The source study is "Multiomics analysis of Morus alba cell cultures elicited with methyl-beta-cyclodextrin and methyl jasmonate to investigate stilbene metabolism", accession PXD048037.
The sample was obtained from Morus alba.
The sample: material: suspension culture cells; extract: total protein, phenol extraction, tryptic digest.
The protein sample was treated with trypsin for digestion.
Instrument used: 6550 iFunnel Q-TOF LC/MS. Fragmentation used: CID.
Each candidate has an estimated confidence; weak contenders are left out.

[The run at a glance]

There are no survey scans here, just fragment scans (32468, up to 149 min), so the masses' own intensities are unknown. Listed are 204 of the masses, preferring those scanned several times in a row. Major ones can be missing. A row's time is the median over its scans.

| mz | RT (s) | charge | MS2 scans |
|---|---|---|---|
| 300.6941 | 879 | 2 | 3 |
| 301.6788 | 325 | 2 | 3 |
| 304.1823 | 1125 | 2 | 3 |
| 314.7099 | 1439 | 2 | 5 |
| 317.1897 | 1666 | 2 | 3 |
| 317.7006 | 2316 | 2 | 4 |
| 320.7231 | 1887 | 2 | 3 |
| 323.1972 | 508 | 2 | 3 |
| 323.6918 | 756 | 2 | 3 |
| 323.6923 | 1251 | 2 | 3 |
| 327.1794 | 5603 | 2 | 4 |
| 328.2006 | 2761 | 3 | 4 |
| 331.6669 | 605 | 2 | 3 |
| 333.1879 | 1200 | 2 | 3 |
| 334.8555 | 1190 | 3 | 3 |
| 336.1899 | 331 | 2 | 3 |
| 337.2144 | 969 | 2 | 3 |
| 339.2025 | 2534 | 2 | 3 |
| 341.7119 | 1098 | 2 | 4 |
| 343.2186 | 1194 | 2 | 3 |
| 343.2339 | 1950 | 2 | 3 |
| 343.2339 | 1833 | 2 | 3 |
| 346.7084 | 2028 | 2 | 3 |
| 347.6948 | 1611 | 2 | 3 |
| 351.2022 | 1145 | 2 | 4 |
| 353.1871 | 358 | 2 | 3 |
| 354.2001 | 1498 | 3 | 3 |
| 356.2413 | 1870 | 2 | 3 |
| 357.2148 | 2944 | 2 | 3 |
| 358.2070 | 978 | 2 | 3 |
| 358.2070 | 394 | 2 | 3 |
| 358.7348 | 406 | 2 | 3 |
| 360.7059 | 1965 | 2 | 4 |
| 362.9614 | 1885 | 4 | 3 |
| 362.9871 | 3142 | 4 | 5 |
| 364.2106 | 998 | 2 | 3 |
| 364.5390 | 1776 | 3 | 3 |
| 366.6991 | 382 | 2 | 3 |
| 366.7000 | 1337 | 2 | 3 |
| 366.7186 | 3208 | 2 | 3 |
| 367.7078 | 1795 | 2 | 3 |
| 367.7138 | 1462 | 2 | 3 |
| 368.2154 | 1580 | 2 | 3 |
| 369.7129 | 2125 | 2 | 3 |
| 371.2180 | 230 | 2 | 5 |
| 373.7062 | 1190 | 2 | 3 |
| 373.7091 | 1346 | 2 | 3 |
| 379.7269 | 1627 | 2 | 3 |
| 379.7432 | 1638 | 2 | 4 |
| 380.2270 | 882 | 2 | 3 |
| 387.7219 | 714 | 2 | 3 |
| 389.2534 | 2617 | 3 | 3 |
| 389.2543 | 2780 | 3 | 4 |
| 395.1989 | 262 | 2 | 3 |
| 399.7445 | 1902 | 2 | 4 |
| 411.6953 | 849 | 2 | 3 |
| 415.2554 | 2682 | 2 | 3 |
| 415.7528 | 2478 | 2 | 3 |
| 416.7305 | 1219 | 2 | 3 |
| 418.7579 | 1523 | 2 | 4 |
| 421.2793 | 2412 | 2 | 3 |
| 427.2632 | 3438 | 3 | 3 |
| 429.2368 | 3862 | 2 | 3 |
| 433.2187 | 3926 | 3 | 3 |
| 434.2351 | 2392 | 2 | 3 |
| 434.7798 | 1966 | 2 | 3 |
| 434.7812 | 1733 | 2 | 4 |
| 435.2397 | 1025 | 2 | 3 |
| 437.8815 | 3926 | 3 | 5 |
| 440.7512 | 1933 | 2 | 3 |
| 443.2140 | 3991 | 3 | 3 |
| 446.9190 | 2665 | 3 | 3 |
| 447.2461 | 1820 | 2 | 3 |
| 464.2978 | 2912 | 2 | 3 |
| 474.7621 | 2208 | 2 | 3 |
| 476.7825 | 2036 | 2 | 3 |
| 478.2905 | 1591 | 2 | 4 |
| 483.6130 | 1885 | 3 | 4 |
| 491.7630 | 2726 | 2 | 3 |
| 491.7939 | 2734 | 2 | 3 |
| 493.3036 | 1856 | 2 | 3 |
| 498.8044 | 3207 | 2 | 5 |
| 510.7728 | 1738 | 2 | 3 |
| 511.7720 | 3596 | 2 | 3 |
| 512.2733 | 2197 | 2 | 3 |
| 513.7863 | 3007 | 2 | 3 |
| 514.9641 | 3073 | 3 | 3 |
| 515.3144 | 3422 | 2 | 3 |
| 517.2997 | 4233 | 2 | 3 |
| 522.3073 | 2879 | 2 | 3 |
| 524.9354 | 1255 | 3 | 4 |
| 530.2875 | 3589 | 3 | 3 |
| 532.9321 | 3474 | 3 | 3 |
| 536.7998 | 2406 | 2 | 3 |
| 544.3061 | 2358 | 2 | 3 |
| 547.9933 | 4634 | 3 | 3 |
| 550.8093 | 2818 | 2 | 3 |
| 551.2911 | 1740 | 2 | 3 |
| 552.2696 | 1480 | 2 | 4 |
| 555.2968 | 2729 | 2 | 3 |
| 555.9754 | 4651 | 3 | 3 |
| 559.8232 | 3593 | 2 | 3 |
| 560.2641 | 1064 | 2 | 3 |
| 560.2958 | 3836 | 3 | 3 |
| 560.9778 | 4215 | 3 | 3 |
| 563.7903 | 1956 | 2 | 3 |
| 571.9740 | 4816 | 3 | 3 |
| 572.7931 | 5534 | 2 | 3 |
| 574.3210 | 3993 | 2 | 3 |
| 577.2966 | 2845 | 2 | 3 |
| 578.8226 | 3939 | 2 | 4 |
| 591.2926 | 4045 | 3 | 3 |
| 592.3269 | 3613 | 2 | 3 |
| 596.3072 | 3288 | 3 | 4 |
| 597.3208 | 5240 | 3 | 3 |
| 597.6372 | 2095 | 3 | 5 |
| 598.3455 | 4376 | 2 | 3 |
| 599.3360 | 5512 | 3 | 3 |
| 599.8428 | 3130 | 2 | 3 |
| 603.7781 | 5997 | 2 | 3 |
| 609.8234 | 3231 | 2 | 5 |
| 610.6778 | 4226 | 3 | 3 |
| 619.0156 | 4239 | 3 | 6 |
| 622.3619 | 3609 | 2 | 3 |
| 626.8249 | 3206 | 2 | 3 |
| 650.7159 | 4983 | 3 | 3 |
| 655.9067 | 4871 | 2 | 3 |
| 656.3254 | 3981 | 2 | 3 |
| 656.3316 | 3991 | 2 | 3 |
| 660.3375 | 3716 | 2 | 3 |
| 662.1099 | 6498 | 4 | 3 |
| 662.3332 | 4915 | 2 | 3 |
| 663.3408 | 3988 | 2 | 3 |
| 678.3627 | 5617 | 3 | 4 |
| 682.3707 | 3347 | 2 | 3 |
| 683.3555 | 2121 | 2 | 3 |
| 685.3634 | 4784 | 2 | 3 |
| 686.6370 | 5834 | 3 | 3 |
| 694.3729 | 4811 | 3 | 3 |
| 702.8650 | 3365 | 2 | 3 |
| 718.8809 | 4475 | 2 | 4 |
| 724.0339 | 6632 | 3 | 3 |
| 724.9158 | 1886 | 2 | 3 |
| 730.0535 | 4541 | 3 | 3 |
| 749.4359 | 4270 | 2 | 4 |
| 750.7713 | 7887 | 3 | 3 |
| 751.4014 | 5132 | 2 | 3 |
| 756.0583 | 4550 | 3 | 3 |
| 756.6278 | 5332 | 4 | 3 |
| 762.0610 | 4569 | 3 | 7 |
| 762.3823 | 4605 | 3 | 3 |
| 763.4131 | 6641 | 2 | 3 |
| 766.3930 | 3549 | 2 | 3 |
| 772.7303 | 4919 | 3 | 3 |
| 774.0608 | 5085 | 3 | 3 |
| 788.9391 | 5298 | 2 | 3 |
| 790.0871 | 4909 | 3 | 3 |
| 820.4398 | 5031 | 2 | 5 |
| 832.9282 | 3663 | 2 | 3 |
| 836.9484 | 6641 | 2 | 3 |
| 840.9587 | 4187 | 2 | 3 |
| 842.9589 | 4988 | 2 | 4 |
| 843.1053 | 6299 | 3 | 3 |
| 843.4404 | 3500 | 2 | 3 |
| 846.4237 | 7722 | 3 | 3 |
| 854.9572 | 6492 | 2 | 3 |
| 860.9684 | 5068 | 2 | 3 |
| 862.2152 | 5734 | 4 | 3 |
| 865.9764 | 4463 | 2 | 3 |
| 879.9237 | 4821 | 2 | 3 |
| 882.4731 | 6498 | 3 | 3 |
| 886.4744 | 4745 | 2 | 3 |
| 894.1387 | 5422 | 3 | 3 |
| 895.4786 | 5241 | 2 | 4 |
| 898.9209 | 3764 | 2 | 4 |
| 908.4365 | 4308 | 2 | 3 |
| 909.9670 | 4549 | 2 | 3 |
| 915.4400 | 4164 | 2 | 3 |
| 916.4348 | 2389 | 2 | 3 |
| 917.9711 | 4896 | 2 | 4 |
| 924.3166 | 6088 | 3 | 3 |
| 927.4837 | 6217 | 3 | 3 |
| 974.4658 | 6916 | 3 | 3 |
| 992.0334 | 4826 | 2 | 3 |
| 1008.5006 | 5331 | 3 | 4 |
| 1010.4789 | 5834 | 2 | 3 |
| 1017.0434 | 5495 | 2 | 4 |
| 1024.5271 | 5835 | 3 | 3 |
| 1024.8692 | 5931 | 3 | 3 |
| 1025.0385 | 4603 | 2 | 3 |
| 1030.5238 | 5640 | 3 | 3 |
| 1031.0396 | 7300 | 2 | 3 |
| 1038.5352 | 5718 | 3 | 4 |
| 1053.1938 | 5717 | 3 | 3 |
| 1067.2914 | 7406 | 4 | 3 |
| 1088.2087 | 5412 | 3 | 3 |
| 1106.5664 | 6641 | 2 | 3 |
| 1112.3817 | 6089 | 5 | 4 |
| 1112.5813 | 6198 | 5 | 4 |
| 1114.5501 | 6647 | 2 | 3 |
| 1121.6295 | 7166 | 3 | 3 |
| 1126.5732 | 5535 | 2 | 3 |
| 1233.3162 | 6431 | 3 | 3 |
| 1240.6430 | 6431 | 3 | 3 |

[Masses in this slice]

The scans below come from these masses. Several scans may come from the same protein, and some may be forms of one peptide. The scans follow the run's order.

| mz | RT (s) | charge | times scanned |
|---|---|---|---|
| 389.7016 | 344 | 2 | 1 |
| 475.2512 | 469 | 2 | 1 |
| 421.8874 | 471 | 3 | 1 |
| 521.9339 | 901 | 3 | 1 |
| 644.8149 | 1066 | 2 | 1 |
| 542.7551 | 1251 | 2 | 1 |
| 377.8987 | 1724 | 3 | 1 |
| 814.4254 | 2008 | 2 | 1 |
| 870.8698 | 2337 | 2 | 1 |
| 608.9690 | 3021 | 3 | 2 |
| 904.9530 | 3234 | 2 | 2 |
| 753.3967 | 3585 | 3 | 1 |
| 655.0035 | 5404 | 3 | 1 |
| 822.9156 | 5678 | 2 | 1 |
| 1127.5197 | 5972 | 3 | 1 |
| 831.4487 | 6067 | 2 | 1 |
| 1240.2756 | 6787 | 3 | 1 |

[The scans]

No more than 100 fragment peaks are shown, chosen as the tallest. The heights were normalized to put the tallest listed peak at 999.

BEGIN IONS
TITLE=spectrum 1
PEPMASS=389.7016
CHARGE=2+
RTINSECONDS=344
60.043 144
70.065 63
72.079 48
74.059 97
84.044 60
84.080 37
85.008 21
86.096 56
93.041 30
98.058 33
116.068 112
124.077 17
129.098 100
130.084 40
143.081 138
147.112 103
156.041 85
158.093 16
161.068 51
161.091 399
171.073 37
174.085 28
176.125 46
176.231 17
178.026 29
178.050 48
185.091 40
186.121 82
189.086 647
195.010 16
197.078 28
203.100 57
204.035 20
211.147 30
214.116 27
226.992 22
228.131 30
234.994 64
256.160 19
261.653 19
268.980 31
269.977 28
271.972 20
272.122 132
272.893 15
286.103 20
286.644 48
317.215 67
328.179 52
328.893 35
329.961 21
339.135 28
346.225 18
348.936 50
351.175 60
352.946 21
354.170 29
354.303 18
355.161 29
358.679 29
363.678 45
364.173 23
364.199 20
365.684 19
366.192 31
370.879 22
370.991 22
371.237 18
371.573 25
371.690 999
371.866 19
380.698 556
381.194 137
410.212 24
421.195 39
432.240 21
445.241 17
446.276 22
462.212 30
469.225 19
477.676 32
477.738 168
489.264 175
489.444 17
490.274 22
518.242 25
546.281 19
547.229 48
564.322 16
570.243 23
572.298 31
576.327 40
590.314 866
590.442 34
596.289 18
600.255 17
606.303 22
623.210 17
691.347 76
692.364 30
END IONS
Peptide matches:
- STTGDGLK (prob. 98%)
Source protein: Stilbene synthase 4 (STS4, A0A1B2LQU7, Morus notabilis)
Fragment annotation: 60.043 [a(1)]; 74.059 [T immonium]; 84.080 [K-NH3 immonium]; 86.096 [L/I immonium]; 130.084 [y(1)-NH3]; 147.112 [y(1)]; 161.091 [a(2)]; 171.073 [b(2)-H2O]; 185.091 [TT-H2O internal]; 189.086 [b(2)]; 203.100 [TT internal]; 272.122 [b(3)-H2O]; 317.215 [y(3)]; 380.698 [parent-H2O(2+)]; 381.194 [parent-NH3(2+)]; 432.240 [y(4)]; 489.264 [y(5)]; 572.298 [y(6)-H2O]; 590.314 [y(6)]; 691.347 [y(7)]

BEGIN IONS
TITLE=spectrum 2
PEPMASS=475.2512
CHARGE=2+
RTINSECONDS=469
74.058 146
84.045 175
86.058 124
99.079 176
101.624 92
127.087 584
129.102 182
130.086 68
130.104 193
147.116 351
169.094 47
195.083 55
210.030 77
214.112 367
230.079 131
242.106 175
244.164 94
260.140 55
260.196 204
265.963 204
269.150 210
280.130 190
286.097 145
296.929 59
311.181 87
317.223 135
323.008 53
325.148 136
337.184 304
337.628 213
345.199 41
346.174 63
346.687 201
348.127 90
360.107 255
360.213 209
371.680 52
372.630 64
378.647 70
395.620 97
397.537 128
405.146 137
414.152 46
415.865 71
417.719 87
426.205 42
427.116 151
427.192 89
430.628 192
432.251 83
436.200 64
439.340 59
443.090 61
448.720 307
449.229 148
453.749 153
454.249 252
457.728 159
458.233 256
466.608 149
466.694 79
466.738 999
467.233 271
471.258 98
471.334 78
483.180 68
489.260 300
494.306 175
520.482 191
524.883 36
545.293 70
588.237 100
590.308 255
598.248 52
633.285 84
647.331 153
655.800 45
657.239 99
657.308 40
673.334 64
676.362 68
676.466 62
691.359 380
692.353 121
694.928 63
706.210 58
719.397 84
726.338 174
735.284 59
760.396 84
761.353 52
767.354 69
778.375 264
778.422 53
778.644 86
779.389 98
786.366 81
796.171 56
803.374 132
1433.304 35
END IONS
Against scan 1, this peptide measures about 171.10 Da heavier. Recurring here: that scan's y(3), y(4), y(5), y(6) and y(7).
Peptide matches:
- K[Carbamyl]STTGDGLK (prob. 80%)
- [Carbamyl]-KSTTGDGLK (prob. 5%)
Source protein: Stilbene synthase 4 (STS4, A0A1B2LQU7, Morus notabilis)
Fragment annotation for the first candidate: 129.102 [y(1)-H2O]; 130.086 [y(1)-NH3]; 260.196 [y(2)]; 317.223 [y(3)]; 337.184 [y(7)-H2O(2+)]; 432.251 [y(4)]; 466.738 [parent-NH3(2+)]; 471.258 [y(5)-H2O]; 489.260 [y(5)]; 590.308 [y(6)]; 633.285 [b(6)]; 691.359 [y(7)]; 760.396 [y(8)-H2O]; 761.353 [y(8)-NH3]; 786.366 [b(8)-NH3]; 803.374 [b(8)]

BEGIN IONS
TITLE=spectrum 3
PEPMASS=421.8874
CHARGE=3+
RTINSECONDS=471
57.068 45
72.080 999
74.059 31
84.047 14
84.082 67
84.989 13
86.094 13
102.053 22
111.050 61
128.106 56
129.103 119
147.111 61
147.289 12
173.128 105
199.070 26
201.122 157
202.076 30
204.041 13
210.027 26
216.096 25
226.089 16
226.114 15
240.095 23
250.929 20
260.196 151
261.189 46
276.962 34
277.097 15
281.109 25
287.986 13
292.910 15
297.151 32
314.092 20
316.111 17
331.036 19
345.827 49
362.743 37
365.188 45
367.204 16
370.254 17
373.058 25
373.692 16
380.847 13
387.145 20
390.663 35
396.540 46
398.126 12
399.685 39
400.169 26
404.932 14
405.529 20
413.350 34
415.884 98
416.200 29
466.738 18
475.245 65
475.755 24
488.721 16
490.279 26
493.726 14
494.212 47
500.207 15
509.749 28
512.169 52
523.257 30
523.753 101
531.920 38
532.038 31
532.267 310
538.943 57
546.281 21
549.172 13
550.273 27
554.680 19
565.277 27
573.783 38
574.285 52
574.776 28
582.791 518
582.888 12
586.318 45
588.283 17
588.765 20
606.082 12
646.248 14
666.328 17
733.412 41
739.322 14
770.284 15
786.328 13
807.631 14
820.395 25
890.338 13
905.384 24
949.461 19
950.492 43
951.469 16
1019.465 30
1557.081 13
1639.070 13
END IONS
Peptide matches:
- VTNSEDKTELK (prob. 99%)
Source protein: Stilbene synthase 4 (STS4, A0A1B2LQU7, Morus notabilis)
Fragment annotation: 72.080 [V immonium]; 74.059 [y(1)(2+)]; 86.094 [L/I immonium]; 102.053 [E immonium]; 129.103 [y(1)-H2O]; 147.111 [y(1)]; 173.128 [a(2)]; 201.122 [b(2)]; 216.096 [TN internal]; 260.196 [y(2)]; 297.151 [b(3)-H2O]; 367.204 [y(6)(2+)]; 415.884 [parent-H2O(3+)]; 416.200 [parent-NH3(3+)]; 466.738 [y(8)-NH3(2+)]; 475.245 [y(8)(2+)]; 490.279 [y(4)]; 493.726 [b(9)-H2O(2+)]; 494.212 [b(9)-NH3(2+)]; 523.257 [y(9)-H2O(2+)]; 523.753 [y(9)-NH3(2+)]; 532.267 [y(9)(2+)]; 550.273 [b(10)-H2O(2+)]; 573.783 [y(10)-H2O(2+)]; 574.285 [y(10)-NH3(2+)]; 582.791 [y(10)(2+)]; 733.412 [y(6)]; 949.461 [y(8)]

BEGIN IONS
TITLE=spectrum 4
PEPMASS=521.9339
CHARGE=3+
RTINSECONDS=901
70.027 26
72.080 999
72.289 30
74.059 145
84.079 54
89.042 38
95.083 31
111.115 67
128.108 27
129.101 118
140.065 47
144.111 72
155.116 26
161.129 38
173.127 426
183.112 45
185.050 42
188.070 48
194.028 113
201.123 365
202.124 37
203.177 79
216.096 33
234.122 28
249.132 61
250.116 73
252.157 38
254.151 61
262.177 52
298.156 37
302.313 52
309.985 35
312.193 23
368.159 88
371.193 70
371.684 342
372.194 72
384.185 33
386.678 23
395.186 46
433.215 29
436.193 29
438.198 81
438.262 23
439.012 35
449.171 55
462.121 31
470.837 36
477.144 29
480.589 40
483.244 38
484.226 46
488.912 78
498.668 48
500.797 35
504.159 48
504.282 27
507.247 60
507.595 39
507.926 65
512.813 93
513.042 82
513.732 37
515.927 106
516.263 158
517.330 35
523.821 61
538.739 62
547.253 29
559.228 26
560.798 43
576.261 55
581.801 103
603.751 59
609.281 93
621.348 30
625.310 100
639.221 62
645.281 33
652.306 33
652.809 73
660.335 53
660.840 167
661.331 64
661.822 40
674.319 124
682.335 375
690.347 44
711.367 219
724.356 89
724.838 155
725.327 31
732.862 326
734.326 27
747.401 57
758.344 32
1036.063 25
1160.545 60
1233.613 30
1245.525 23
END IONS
Against scan 3, the neutral mass is about 300.14 Da heavier. Shared peaks include scan 3's b(2). Moved by the same mass, divided by the ion's charge: that scan's y(9)(2+) to 682.335 (y(11)(2+) here), y(10)(2+) to 732.862 (y(12)(2+) here).
Peptide matches:
- VTNSEDKTELKEK[Carbamyl] (prob. 60%)
- VTNSEDK[Carbamyl]TELKEK (prob. 10%)
- another sequence or form (prob. 30%)
Source protein: Stilbene synthase 4 (STS4, A0A1B2LQU7, Morus notabilis), if the peptide is right
Fragment annotation for the first candidate: 72.080 [V immonium]; 74.059 [T immonium]; 84.079 [K-NH3 immonium]; 173.127 [a(2)]; 183.112 [b(2)-H2O]; 201.123 [b(2)]; 384.185 [b(4)-H2O]; 488.912 [y(12)(3+)]; 515.927 [parent-H2O(3+)]; 516.263 [parent-NH3(3+)]; 581.801 [y(9)(2+)]; 682.335 [y(11)(2+)]; 732.862 [y(12)(2+)]

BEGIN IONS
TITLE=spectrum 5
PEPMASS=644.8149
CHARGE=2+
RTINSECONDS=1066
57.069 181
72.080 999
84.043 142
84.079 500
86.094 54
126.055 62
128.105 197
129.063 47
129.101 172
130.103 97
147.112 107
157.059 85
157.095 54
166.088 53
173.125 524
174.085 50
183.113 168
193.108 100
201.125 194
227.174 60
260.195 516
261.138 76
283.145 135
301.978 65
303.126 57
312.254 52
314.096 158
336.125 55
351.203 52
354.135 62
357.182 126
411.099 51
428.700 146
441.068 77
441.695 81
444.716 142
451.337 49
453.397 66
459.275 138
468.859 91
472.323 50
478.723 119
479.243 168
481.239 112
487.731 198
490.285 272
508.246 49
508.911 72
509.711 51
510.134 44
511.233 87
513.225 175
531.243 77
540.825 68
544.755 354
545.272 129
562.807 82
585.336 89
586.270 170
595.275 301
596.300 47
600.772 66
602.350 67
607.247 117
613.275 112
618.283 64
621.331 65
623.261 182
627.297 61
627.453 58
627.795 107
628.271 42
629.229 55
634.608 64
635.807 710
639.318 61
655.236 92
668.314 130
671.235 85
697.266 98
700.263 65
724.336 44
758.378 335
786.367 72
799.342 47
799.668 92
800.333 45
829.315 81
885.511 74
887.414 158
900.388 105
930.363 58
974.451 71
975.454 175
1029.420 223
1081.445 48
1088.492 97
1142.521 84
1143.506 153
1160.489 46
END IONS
Peptide matches:
- VTNSEHMTELK (prob. 99%)
Source protein: a variant or close relative of Stilbene synthase 4 (STS4, A0A1B2LQU7, Morus notabilis)
Fragment annotation: 72.080 [V immonium]; 84.043 [E-H2O immonium]; 84.079 [K-NH3 immonium]; 86.094 [L/I immonium]; 129.101 [y(1)-H2O]; 147.112 [y(1)]; 173.125 [a(2)]; 183.113 [b(2)-H2O]; 201.125 [b(2)]; 260.195 [y(2)]; 303.126 [TNS internal]; 441.695 [b(8)-H2O(2+)]; 478.723 [y(8)-H2O(2+)]; 487.731 [y(8)(2+)]; 490.285 [y(4)]; 513.225 [b(5)-H2O]; 531.243 [b(5)]; 544.755 [y(9)(2+)]; 586.270 [y(10)-H2O(2+)]; 595.275 [y(10)(2+)]; 621.331 [y(5)]; 635.807 [parent-H2O(2+)]; 758.378 [y(6)]; 799.342 [b(7)]; 887.414 [y(7)]; 900.388 [b(8)]; 974.451 [y(8)]; 1029.420 [b(9)]; 1088.492 [y(9)]; 1142.521 [b(10)]

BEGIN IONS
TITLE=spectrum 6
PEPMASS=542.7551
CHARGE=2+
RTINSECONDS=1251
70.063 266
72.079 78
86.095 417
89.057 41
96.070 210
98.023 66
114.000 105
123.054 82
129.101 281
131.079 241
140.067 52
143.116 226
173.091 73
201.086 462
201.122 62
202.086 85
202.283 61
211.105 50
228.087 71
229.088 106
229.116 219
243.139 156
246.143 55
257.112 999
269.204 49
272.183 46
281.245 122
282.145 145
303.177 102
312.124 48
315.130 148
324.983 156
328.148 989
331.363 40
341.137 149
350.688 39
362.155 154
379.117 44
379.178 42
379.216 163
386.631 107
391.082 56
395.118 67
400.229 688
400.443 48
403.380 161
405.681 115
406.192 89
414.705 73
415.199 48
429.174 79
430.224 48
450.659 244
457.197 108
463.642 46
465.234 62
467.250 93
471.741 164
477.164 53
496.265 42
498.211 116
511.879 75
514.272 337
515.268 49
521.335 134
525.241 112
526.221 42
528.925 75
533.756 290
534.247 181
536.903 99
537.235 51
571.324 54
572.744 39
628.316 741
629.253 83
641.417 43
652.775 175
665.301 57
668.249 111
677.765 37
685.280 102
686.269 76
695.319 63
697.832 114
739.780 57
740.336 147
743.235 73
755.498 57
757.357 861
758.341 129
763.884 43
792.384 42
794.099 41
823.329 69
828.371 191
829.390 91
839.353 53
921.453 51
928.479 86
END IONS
Peptide matches:
- [Formyl]-DLAENNPGAR (prob. 85%)
- another sequence or form (prob. 15%)
Source protein: Stilbene synthase 4 (STS4, A0A1B2LQU7, Morus notabilis)
Fragment annotation: 70.063 [P immonium]; 86.095 [L/I immonium]; 173.091 [AE-CO internal]; 201.086 [AE internal]; 229.116 [a(2)]; 257.112 [b(2)]; 303.177 [y(3)]; 315.130 [AEN internal]; 328.148 [b(3)]; 379.178 [y(7)(2+)]; 400.229 [y(4)]; 406.192 [y(8)-NH3(2+)]; 414.705 [y(8)(2+)]; 429.174 [AENN internal]; 457.197 [b(4)]; 514.272 [y(5)]; 533.756 [parent-H2O(2+)]; 534.247 [parent-NH3(2+)]; 628.316 [y(6)]; 668.249 [b(6)-NH3]; 685.280 [b(6)]; 740.336 [y(7)-NH3]; 757.357 [y(7)]; 839.353 [b(8)]

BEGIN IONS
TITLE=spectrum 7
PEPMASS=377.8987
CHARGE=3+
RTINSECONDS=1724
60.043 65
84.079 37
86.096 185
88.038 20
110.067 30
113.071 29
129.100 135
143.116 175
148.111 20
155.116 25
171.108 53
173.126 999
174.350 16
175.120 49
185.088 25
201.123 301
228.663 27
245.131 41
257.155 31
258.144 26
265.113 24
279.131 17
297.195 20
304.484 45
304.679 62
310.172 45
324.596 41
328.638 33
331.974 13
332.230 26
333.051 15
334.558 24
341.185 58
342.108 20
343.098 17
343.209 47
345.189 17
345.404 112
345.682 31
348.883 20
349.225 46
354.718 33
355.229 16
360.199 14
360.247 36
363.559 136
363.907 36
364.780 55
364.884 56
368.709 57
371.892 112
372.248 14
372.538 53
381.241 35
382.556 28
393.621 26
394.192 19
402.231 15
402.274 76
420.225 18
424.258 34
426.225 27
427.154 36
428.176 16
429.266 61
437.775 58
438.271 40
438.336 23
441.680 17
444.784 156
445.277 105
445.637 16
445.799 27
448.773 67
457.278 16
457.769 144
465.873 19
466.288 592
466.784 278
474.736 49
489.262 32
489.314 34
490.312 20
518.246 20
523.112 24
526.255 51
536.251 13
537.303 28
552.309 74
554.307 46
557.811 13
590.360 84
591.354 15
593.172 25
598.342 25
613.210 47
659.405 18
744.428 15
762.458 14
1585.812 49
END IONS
Peptide matches:
- SLGLK[Carbamyl]TSVKR (prob. 90%)
Source protein: Stilbene synthase 4 (STS4, A0A1B2LQU7, Morus notabilis)
Fragment annotation: 60.043 [a(1)]; 86.096 [L/I immonium]; 173.126 [a(2)]; 175.120 [y(1)]; 201.123 [b(2)]; 258.144 [b(3)]; 371.892 [parent-H2O(3+)]; 381.241 [y(6)(2+)]; 429.266 [y(7)-NH3(2+)]; 437.775 [y(7)(2+)]; 457.278 [y(8)-H2O(2+)]; 457.769 [y(8)-NH3(2+)]; 466.288 [y(8)(2+)]; 489.314 [y(4)]; 590.360 [y(5)]; 744.428 [y(6)-NH3]

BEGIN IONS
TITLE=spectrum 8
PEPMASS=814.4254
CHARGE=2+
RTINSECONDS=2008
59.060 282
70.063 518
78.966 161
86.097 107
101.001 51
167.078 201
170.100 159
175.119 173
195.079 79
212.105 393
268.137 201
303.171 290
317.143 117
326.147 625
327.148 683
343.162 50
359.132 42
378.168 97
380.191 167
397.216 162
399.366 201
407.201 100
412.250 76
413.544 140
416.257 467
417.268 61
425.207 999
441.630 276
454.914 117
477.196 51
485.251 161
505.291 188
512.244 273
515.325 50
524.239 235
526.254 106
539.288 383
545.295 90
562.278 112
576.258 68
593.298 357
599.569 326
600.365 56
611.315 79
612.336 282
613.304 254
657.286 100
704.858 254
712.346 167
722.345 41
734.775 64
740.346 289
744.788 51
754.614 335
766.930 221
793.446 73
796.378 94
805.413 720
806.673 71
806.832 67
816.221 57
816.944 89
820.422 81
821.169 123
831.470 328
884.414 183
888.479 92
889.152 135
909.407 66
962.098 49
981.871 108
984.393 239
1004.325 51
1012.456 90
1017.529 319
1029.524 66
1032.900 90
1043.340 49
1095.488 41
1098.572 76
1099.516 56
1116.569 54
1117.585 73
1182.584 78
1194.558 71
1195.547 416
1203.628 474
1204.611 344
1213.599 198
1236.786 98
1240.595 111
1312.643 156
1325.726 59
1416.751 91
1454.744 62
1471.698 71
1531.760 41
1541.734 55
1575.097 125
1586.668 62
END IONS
Peptide matches:
- PNNVSVEGSQTVIQR (prob. 99%)
Source protein: Stilbene synthase 4 (STS4, A0A1B2LQU7, Morus notabilis)
Fragment annotation: 70.063 [P immonium]; 86.097 [L/I immonium]; 175.119 [y(1)]; 195.079 [b(2)-NH3]; 212.105 [b(2)]; 317.143 [SQT internal]; 326.147 [b(3)]; 397.216 [a(4)]; 407.201 [b(4)-H2O]; 416.257 [y(3)]; 425.207 [b(4)]; 512.244 [b(5)]; 515.325 [y(4)]; 593.298 [b(6)-H2O]; 611.315 [b(6)]; 722.345 [b(7)-H2O]; 740.346 [b(7)]; 805.413 [parent-H2O(2+)]; 831.470 [y(7)]; 884.414 [b(9)]; 888.479 [y(8)]; 1012.456 [b(10)]; 1017.529 [y(9)]; 1095.488 [b(11)-H2O]; 1098.572 [y(10)-H2O]; 1194.558 [b(12)-H2O]; 1195.547 [b(12)-NH3]; 1203.628 [y(11)]; 1416.751 [y(13)]

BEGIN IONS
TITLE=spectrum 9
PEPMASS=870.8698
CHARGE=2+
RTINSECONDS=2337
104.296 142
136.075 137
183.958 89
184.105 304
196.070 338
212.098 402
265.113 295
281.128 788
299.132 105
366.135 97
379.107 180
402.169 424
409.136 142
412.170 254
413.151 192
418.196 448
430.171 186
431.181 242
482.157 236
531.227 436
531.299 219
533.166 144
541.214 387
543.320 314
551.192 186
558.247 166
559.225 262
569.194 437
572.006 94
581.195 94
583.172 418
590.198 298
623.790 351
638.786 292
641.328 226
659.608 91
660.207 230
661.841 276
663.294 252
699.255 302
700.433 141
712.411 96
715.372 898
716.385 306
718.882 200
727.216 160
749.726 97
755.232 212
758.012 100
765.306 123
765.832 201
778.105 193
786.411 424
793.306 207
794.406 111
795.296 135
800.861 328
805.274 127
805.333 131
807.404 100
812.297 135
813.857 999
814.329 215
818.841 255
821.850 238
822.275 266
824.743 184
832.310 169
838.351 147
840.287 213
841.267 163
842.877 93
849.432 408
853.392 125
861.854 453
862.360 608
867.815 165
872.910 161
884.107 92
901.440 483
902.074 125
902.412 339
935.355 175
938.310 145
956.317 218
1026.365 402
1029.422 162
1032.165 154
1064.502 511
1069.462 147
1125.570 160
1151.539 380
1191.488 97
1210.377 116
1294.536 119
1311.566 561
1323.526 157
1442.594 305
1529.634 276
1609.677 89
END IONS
Peptide matches:
- NPSMC[Carbamidomethyl]SYDAPSINER (prob. 99%)
Source protein: Stilbene synthase 4 (STS4, A0A1B2LQU7, Morus notabilis)
Fragment annotation: 136.075 [Y immonium]; 184.105 [a(2)]; 281.128 [b(3)-H2O]; 299.132 [b(3)]; 379.107 [SMC[Carbamidomethyl] internal]; 412.170 [b(4)-H2O]; 413.151 [b(4)-NH3]; 418.196 [y(3)]; 430.171 [b(4)]; 590.198 [b(5)]; 660.207 [b(6)-NH3]; 715.372 [y(6)]; 765.306 [y(13)(2+)]; 786.411 [y(7)]; 805.333 [y(14)-NH3(2+)]; 813.857 [y(14)(2+)]; 822.275 [b(7)-H2O]; 840.287 [b(7)]; 861.854 [parent-H2O(2+)]; 862.360 [parent-NH3(2+)]; 901.440 [y(8)]; 938.310 [b(8)-NH3]; 1026.365 [b(9)]; 1064.502 [y(9)]; 1151.539 [y(10)]; 1294.536 [y(11)-NH3]; 1311.566 [y(11)]; 1323.526 [b(12)]; 1442.594 [y(12)]; 1529.634 [y(13)]; 1609.677 [y(14)-NH3]

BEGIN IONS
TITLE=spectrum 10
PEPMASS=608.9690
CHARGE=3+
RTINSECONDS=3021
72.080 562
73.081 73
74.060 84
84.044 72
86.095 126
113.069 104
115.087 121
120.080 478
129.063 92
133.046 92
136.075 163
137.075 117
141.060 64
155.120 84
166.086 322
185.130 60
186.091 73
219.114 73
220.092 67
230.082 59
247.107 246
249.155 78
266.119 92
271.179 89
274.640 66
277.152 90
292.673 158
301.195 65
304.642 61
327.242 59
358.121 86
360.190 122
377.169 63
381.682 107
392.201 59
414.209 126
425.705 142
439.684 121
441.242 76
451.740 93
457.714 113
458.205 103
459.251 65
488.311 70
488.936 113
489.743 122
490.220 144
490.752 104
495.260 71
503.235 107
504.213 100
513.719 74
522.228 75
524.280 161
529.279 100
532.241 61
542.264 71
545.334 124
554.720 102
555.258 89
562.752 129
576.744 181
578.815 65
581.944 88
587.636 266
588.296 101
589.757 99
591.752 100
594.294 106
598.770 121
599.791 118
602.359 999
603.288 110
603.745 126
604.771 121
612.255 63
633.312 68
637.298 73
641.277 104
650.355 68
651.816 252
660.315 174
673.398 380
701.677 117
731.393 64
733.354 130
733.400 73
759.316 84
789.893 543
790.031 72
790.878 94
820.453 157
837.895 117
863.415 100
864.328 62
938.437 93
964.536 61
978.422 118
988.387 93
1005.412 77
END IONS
Peptide matches:
- VM[Oxidation]LYHQGC[Carbamidomethyl]FAGGTVLR (prob. 99%)
Source protein: Stilbene synthase 4 (STS4, A0A1B2LQU7, Morus notabilis)
Fragment annotation: 72.080 [V immonium]; 74.060 [T immonium]; 84.044 [Q-NH3 immonium]; 86.095 [L/I immonium]; 120.080 [F immonium]; 129.063 [AG internal]; 136.075 [Y immonium]; 219.114 [a(2)]; 247.107 [b(2)]; 271.179 [y(2)-NH3]; 277.152 [LY internal]; 292.673 [y(6)-H2O(2+)]; 360.190 [b(3)]; 414.209 [LYH internal]; 488.311 [y(4)]; 490.752 [y(9)(2+)]; 542.264 [LYHQ internal]; 545.334 [y(5)]; 576.744 [b(9)(2+)]; 602.359 [y(6)]; 603.288 [parent-NH3(3+)]; 603.745 [b(10)-NH3(2+)]; 612.255 [b(10)(2+)]; 651.816 [y(12)(2+)]; 660.315 [b(5)]; 673.398 [y(7)]; 733.354 [y(13)(2+)]; 789.893 [y(14)(2+)]; 820.453 [y(8)]; 863.415 [y(15)(2+)]; 988.387 [b(8)-NH3]; 1005.412 [b(8)]

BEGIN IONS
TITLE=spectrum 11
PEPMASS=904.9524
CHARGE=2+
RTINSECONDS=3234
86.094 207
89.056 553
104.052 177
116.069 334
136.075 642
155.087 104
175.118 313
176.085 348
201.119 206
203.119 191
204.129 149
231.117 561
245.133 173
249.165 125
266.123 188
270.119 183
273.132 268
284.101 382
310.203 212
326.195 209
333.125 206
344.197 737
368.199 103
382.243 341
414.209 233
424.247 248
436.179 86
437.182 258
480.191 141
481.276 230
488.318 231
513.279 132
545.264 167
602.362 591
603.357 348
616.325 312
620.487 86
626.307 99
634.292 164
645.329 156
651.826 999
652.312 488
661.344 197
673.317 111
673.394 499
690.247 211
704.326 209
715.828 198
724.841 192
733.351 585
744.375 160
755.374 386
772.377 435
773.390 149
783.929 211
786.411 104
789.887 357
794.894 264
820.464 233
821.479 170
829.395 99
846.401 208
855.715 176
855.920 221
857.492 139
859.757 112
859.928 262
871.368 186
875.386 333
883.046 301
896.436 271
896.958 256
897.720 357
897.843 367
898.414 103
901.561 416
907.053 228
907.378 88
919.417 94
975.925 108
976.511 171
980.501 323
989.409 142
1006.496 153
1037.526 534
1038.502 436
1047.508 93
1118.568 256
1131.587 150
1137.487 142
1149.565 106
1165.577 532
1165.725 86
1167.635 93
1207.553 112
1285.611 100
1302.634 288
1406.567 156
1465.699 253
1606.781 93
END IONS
Compared with scan 10, the neutral mass is about 15.99 Da lighter. The peaks in common include that scan's y(4), y(6), y(7), y(8), y(12)(2+), y(13)(2+) and y(14)(2+). Moved by the same mass: that scan's b(2) to 231.117, b(3) to 344.197.
Peptide matches:
- VMLYHQGC[Carbamidomethyl]FAGGTVLR (prob. 99%)
Source protein: Stilbene synthase 4 (STS4, A0A1B2LQU7, Morus notabilis)
Fragment annotation: 86.094 [L/I immonium]; 104.052 [M immonium]; 136.075 [Y immonium]; 175.118 [y(1)]; 203.119 [a(2)]; 231.117 [b(2)]; 326.195 [b(3)-H2O]; 344.197 [b(3)]; 488.318 [y(4)]; 602.362 [y(6)]; 626.307 [b(5)-H2O]; 651.826 [y(12)(2+)]; 673.394 [y(7)]; 724.841 [y(13)-NH3(2+)]; 733.351 [y(13)(2+)]; 772.377 [b(6)]; 789.887 [y(14)(2+)]; 820.464 [y(8)]; 829.395 [b(7)]; 846.401 [y(15)-H2O(2+)]; 896.436 [parent-NH3(2+)]; 980.501 [y(9)]; 1037.526 [y(10)]; 1165.577 [y(11)]; 1207.553 [b(10)]; 1285.611 [y(12)-NH3]; 1302.634 [y(12)]; 1465.699 [y(13)]

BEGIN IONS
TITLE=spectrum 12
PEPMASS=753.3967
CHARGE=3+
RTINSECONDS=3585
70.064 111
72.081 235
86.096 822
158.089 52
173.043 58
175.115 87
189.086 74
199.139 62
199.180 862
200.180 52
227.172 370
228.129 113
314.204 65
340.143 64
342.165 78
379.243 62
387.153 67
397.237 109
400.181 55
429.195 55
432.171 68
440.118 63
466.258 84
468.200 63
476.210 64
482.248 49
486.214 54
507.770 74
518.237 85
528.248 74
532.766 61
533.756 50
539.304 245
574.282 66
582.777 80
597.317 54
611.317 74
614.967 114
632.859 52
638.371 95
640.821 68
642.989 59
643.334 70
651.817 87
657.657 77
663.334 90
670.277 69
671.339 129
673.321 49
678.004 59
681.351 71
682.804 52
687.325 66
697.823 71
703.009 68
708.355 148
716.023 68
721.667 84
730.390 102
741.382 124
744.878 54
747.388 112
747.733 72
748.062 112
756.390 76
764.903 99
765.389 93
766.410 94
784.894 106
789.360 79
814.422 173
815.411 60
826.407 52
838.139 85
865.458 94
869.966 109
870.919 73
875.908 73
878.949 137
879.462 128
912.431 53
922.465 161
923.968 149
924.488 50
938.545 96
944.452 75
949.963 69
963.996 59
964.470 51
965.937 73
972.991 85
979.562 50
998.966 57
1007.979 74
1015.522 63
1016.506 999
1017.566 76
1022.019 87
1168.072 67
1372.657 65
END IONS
Peptide matches:
- LISTSEVILPNSENTVGGHLR with a sodium ion in place of a proton (+21.982 Da); the site is not settled (prob. 90%)
Source protein: Stilbene synthase 4 (STS4, A0A1B2LQU7, Morus notabilis)
Fragment annotation: 70.064 [P immonium]; 72.081 [V immonium]; 86.096 [L/I immonium]; 189.086 [ST internal]; 199.180 [a(2)]; 227.172 [b(2)]; 314.204 [b(3)]; 397.237 [b(4)-H2O]; 539.304 [y(5)]; 638.371 [y(6)]; 651.817 [y(12)(2+)]; 678.004 [y(19)(3+)]; 708.355 [y(13)(2+)]; 730.390 [b(7)]; 747.388 [parent-H2O(3+)]; 747.733 [parent-NH3(3+)]; 748.062 [parent-NH3(3+) iso1]; 756.390 [y(14)-NH3(2+)]; 764.903 [y(14)(2+)]; 814.422 [y(15)(2+)]; 878.949 [y(16)(2+)]; 922.465 [y(17)(2+)]; 938.545 [b(9)-H2O]; 963.996 [y(18)-H2O(2+)]; 964.470 [y(18)-NH3(2+)]; 972.991 [y(18)(2+)]; 1007.979 [y(19)-NH3(2+)]; 1016.506 [y(19)(2+)]

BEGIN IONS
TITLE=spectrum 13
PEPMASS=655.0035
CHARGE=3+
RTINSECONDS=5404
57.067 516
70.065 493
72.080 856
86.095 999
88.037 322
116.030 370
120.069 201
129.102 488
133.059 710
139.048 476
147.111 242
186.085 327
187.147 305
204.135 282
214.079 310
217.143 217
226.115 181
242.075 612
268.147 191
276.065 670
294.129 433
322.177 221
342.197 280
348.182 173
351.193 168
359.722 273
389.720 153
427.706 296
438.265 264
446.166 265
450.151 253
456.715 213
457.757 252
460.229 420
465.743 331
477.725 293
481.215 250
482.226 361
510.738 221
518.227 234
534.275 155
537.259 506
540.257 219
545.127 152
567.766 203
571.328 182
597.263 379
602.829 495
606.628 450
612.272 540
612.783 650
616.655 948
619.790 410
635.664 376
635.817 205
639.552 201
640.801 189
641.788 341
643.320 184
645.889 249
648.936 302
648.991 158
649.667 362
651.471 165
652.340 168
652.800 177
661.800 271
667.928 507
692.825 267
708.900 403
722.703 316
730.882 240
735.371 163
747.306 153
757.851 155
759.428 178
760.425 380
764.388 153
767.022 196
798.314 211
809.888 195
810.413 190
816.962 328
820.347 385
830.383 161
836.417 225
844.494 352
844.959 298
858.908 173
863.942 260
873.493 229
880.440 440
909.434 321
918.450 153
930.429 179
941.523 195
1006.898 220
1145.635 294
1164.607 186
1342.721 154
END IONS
Peptide matches: unknown

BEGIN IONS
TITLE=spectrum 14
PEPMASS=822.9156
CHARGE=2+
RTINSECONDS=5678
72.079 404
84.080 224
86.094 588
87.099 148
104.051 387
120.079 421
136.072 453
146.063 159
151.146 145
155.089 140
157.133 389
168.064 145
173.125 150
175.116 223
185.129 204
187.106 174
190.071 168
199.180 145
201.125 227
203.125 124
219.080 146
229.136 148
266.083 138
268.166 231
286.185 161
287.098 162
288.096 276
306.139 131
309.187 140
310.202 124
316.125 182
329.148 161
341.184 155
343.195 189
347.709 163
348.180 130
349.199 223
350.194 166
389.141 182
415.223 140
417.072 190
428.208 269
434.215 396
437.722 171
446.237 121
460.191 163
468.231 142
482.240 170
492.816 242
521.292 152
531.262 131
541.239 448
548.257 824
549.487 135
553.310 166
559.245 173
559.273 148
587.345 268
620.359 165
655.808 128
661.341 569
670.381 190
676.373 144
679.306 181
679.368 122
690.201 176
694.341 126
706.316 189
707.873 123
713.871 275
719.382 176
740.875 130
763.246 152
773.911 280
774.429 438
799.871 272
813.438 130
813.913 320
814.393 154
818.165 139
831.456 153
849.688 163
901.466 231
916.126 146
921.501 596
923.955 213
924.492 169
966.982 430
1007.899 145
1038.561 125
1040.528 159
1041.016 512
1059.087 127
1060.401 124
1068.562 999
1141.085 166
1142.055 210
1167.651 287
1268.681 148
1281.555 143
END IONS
Peptide matches:
- MSSATVFFILNQMR (prob. 99%)
Source protein: Stilbene synthase 4 (STS4, A0A1B2LQU7, Morus notabilis)
Fragment annotation: 72.079 [V immonium]; 86.094 [L/I immonium]; 104.051 [M immonium]; 120.079 [F immonium]; 175.116 [y(1)]; 219.080 [b(2)]; 288.096 [b(3)-H2O]; 434.215 [y(3)]; 460.191 [b(5)-H2O]; 548.257 [y(4)]; 559.245 [b(6)-H2O]; 661.341 [y(5)]; 706.316 [b(7)-H2O]; 713.871 [y(12)(2+)]; 774.429 [y(6)]; 813.913 [parent-H2O(2+)]; 814.393 [parent-NH3(2+)]; 921.501 [y(7)]; 1068.562 [y(8)]; 1167.651 [y(9)]; 1268.681 [y(10)]

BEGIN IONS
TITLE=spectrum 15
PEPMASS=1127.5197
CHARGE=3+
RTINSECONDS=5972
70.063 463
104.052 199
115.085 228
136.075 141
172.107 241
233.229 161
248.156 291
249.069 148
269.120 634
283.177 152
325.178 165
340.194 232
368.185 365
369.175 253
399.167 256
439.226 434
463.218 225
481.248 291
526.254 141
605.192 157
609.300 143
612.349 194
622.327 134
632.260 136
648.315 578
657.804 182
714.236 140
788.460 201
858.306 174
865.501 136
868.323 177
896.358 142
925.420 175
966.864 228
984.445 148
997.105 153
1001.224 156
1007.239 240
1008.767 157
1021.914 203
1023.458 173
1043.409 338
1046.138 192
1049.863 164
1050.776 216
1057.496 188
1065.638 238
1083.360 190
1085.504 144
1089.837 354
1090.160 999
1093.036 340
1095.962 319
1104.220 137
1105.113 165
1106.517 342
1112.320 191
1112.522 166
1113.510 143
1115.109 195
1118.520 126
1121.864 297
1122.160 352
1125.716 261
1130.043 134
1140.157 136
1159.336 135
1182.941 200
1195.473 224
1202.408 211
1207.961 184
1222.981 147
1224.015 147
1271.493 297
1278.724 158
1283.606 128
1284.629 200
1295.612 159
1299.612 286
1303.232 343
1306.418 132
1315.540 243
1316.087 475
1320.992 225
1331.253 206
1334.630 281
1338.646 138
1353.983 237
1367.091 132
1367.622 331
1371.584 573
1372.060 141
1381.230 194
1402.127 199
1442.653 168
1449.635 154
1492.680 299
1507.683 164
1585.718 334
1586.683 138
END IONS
Peptide matches: unidentified

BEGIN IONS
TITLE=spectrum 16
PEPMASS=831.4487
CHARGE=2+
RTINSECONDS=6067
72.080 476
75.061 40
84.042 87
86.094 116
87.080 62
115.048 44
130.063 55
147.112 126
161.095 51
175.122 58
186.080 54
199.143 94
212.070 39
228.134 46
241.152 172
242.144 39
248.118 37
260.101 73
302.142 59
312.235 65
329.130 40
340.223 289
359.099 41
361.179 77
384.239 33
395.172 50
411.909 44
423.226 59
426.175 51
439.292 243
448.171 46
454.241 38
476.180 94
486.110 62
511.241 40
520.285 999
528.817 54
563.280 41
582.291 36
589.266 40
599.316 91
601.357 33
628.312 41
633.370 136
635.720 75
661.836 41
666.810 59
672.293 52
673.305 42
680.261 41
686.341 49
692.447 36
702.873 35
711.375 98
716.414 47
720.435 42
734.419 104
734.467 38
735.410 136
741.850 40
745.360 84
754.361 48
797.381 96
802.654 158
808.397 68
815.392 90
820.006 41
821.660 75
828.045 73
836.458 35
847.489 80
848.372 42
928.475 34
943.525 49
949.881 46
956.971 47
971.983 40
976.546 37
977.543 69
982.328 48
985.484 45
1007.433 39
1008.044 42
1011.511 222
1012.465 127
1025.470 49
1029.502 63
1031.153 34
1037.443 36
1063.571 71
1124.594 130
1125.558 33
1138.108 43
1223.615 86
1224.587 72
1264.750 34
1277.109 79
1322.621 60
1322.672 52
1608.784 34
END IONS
Peptide matches:
- [Formyl]-VLVVC[Carbamidomethyl]SELTIPTFR (prob. 80%)
- another sequence or form (prob. 20%)
Source protein: Stilbene synthase 4 (STS4, A0A1B2LQU7, Morus notabilis), if the peptide is right
Fragment annotation: 72.080 [V immonium]; 86.094 [L/I immonium]; 175.122 [y(1)]; 199.143 [VV internal]; 241.152 [b(2)]; 340.223 [b(3)]; 439.292 [b(4)]; 476.180 [VC[Carbamidomethyl]SE internal]; 520.285 [y(4)]; 599.316 [b(5)]; 633.370 [y(5)]; 661.836 [y(11)(2+)]; 686.341 [b(6)]; 702.873 [y(12)-NH3(2+)]; 711.375 [y(12)(2+)]; 716.414 [y(6)-H2O]; 734.419 [y(6)]; 797.381 [b(7)-H2O]; 815.392 [b(7)]; 847.489 [y(7)]; 928.475 [b(8)]; 976.546 [y(8)]; 1011.511 [b(9)-H2O]; 1063.571 [y(9)]; 1124.594 [b(10)-H2O]; 1223.615 [y(10)]; 1322.672 [y(11)]

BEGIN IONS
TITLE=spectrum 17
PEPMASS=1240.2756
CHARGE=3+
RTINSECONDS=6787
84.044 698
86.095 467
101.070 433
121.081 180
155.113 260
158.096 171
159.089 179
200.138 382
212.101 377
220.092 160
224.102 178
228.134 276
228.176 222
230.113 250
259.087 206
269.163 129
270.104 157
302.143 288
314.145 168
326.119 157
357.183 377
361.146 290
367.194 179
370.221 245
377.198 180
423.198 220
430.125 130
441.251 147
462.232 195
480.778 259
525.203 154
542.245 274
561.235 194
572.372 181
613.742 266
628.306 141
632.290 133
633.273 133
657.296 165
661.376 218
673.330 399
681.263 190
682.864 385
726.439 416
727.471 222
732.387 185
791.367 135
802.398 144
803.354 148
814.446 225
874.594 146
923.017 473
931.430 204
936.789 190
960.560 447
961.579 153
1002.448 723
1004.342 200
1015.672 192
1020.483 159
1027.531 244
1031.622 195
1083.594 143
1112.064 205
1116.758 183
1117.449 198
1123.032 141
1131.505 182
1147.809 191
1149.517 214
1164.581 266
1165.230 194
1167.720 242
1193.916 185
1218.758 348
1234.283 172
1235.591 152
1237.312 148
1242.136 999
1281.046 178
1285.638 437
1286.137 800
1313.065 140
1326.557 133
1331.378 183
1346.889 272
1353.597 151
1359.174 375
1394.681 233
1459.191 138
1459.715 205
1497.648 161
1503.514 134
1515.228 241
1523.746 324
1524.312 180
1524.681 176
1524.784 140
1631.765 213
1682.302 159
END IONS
Peptide matches:
- NIQTCLEEAFSPYGISDWNSVFWAPHPGGAAIIK (prob. 90%)
Source protein: Stilbene synthase 4 (STS4, A0A1B2LQU7, Morus notabilis)
Fragment annotation: 84.044 [E-H2O immonium]; 86.095 [L/I immonium]; 101.070 [Q immonium]; 159.089 [W immonium]; 200.138 [a(2)]; 212.101 [PGG internal]; 228.134 [b(2)]; 480.778 [y(10)(2+)]; 542.245 [b(5)-H2O]; 572.372 [y(6)]; 673.330 [b(6)]; 682.864 [y(13)(2+)]; 726.439 [y(8)]; 931.430 [b(8)]; 960.560 [y(10)]; 1002.448 [b(9)]; 1112.064 [y(21)(2+)]; 1131.505 [b(10)-H2O]; 1149.517 [b(10)]; 1234.283 [parent-H2O(3+)]; 1242.136 [y(23)(2+)]; 1285.638 [y(24)(2+)]; 1286.137 [y(24)(2+) iso1]; 1359.174 [y(25)(2+)]; 1394.681 [y(26)(2+)]; 1459.191 [y(27)(2+)]; 1515.228 [y(28)-NH3(2+)]; 1523.746 [y(28)(2+)]; 1631.765 [y(30)(2+)]; 1682.302 [y(31)(2+)]

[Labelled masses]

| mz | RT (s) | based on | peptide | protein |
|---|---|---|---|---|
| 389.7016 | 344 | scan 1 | STTGDGLK | STS4 |
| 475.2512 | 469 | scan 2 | K[Carbamyl]STTGDGLK (site uncertain) | STS4 |
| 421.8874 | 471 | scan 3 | VTNSEDKTELK | STS4 |
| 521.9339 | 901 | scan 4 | VTNSEDKTELKEK[Carbamyl] (uncertain) | STS4, if the peptide is right |
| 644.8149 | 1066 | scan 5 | VTNSEHMTELK | a variant or close relative of STS4 |
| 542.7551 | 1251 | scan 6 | [Formyl]-DLAENNPGAR | STS4 |
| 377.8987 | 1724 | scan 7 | SLGLK[Carbamyl]TSVKR | STS4 |
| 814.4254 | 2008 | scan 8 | PNNVSVEGSQTVIQR | STS4 |
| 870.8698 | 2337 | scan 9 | NPSMC[Carbamidomethyl]SYDAPSINER | STS4 |
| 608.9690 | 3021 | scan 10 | VM[Oxidation]LYHQGC[Carbamidomethyl]FAGGTVLR | STS4 |
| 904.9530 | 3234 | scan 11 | VMLYHQGC[Carbamidomethyl]FAGGTVLR | STS4 |
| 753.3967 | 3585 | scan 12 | LISTSEVILPNSENTVGGHLR with a sodium ion in place of a proton (+21.982 Da) (unlocalised) | STS4 |
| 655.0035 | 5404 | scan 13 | unknown | - |
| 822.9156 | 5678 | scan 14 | MSSATVFFILNQMR | STS4 |
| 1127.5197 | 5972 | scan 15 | unknown | - |
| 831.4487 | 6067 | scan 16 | [Formyl]-VLVVC[Carbamidomethyl]SELTIPTFR (uncertain) | STS4, if the peptide is right |
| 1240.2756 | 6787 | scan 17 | NIQTCLEEAFSPYGISDWNSVFWAPHPGGAAIIK | STS4 |

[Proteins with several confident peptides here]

- Scans 1, 2, 3, 5, 6, 7, 8, 9, 10, 11, 12, 14 and 17: 12 peptides of Stilbene synthase 4 (STS4, A0A1B2LQU7, Morus notabilis) or of its close relatives. Scans 4 and 16 may belong here too.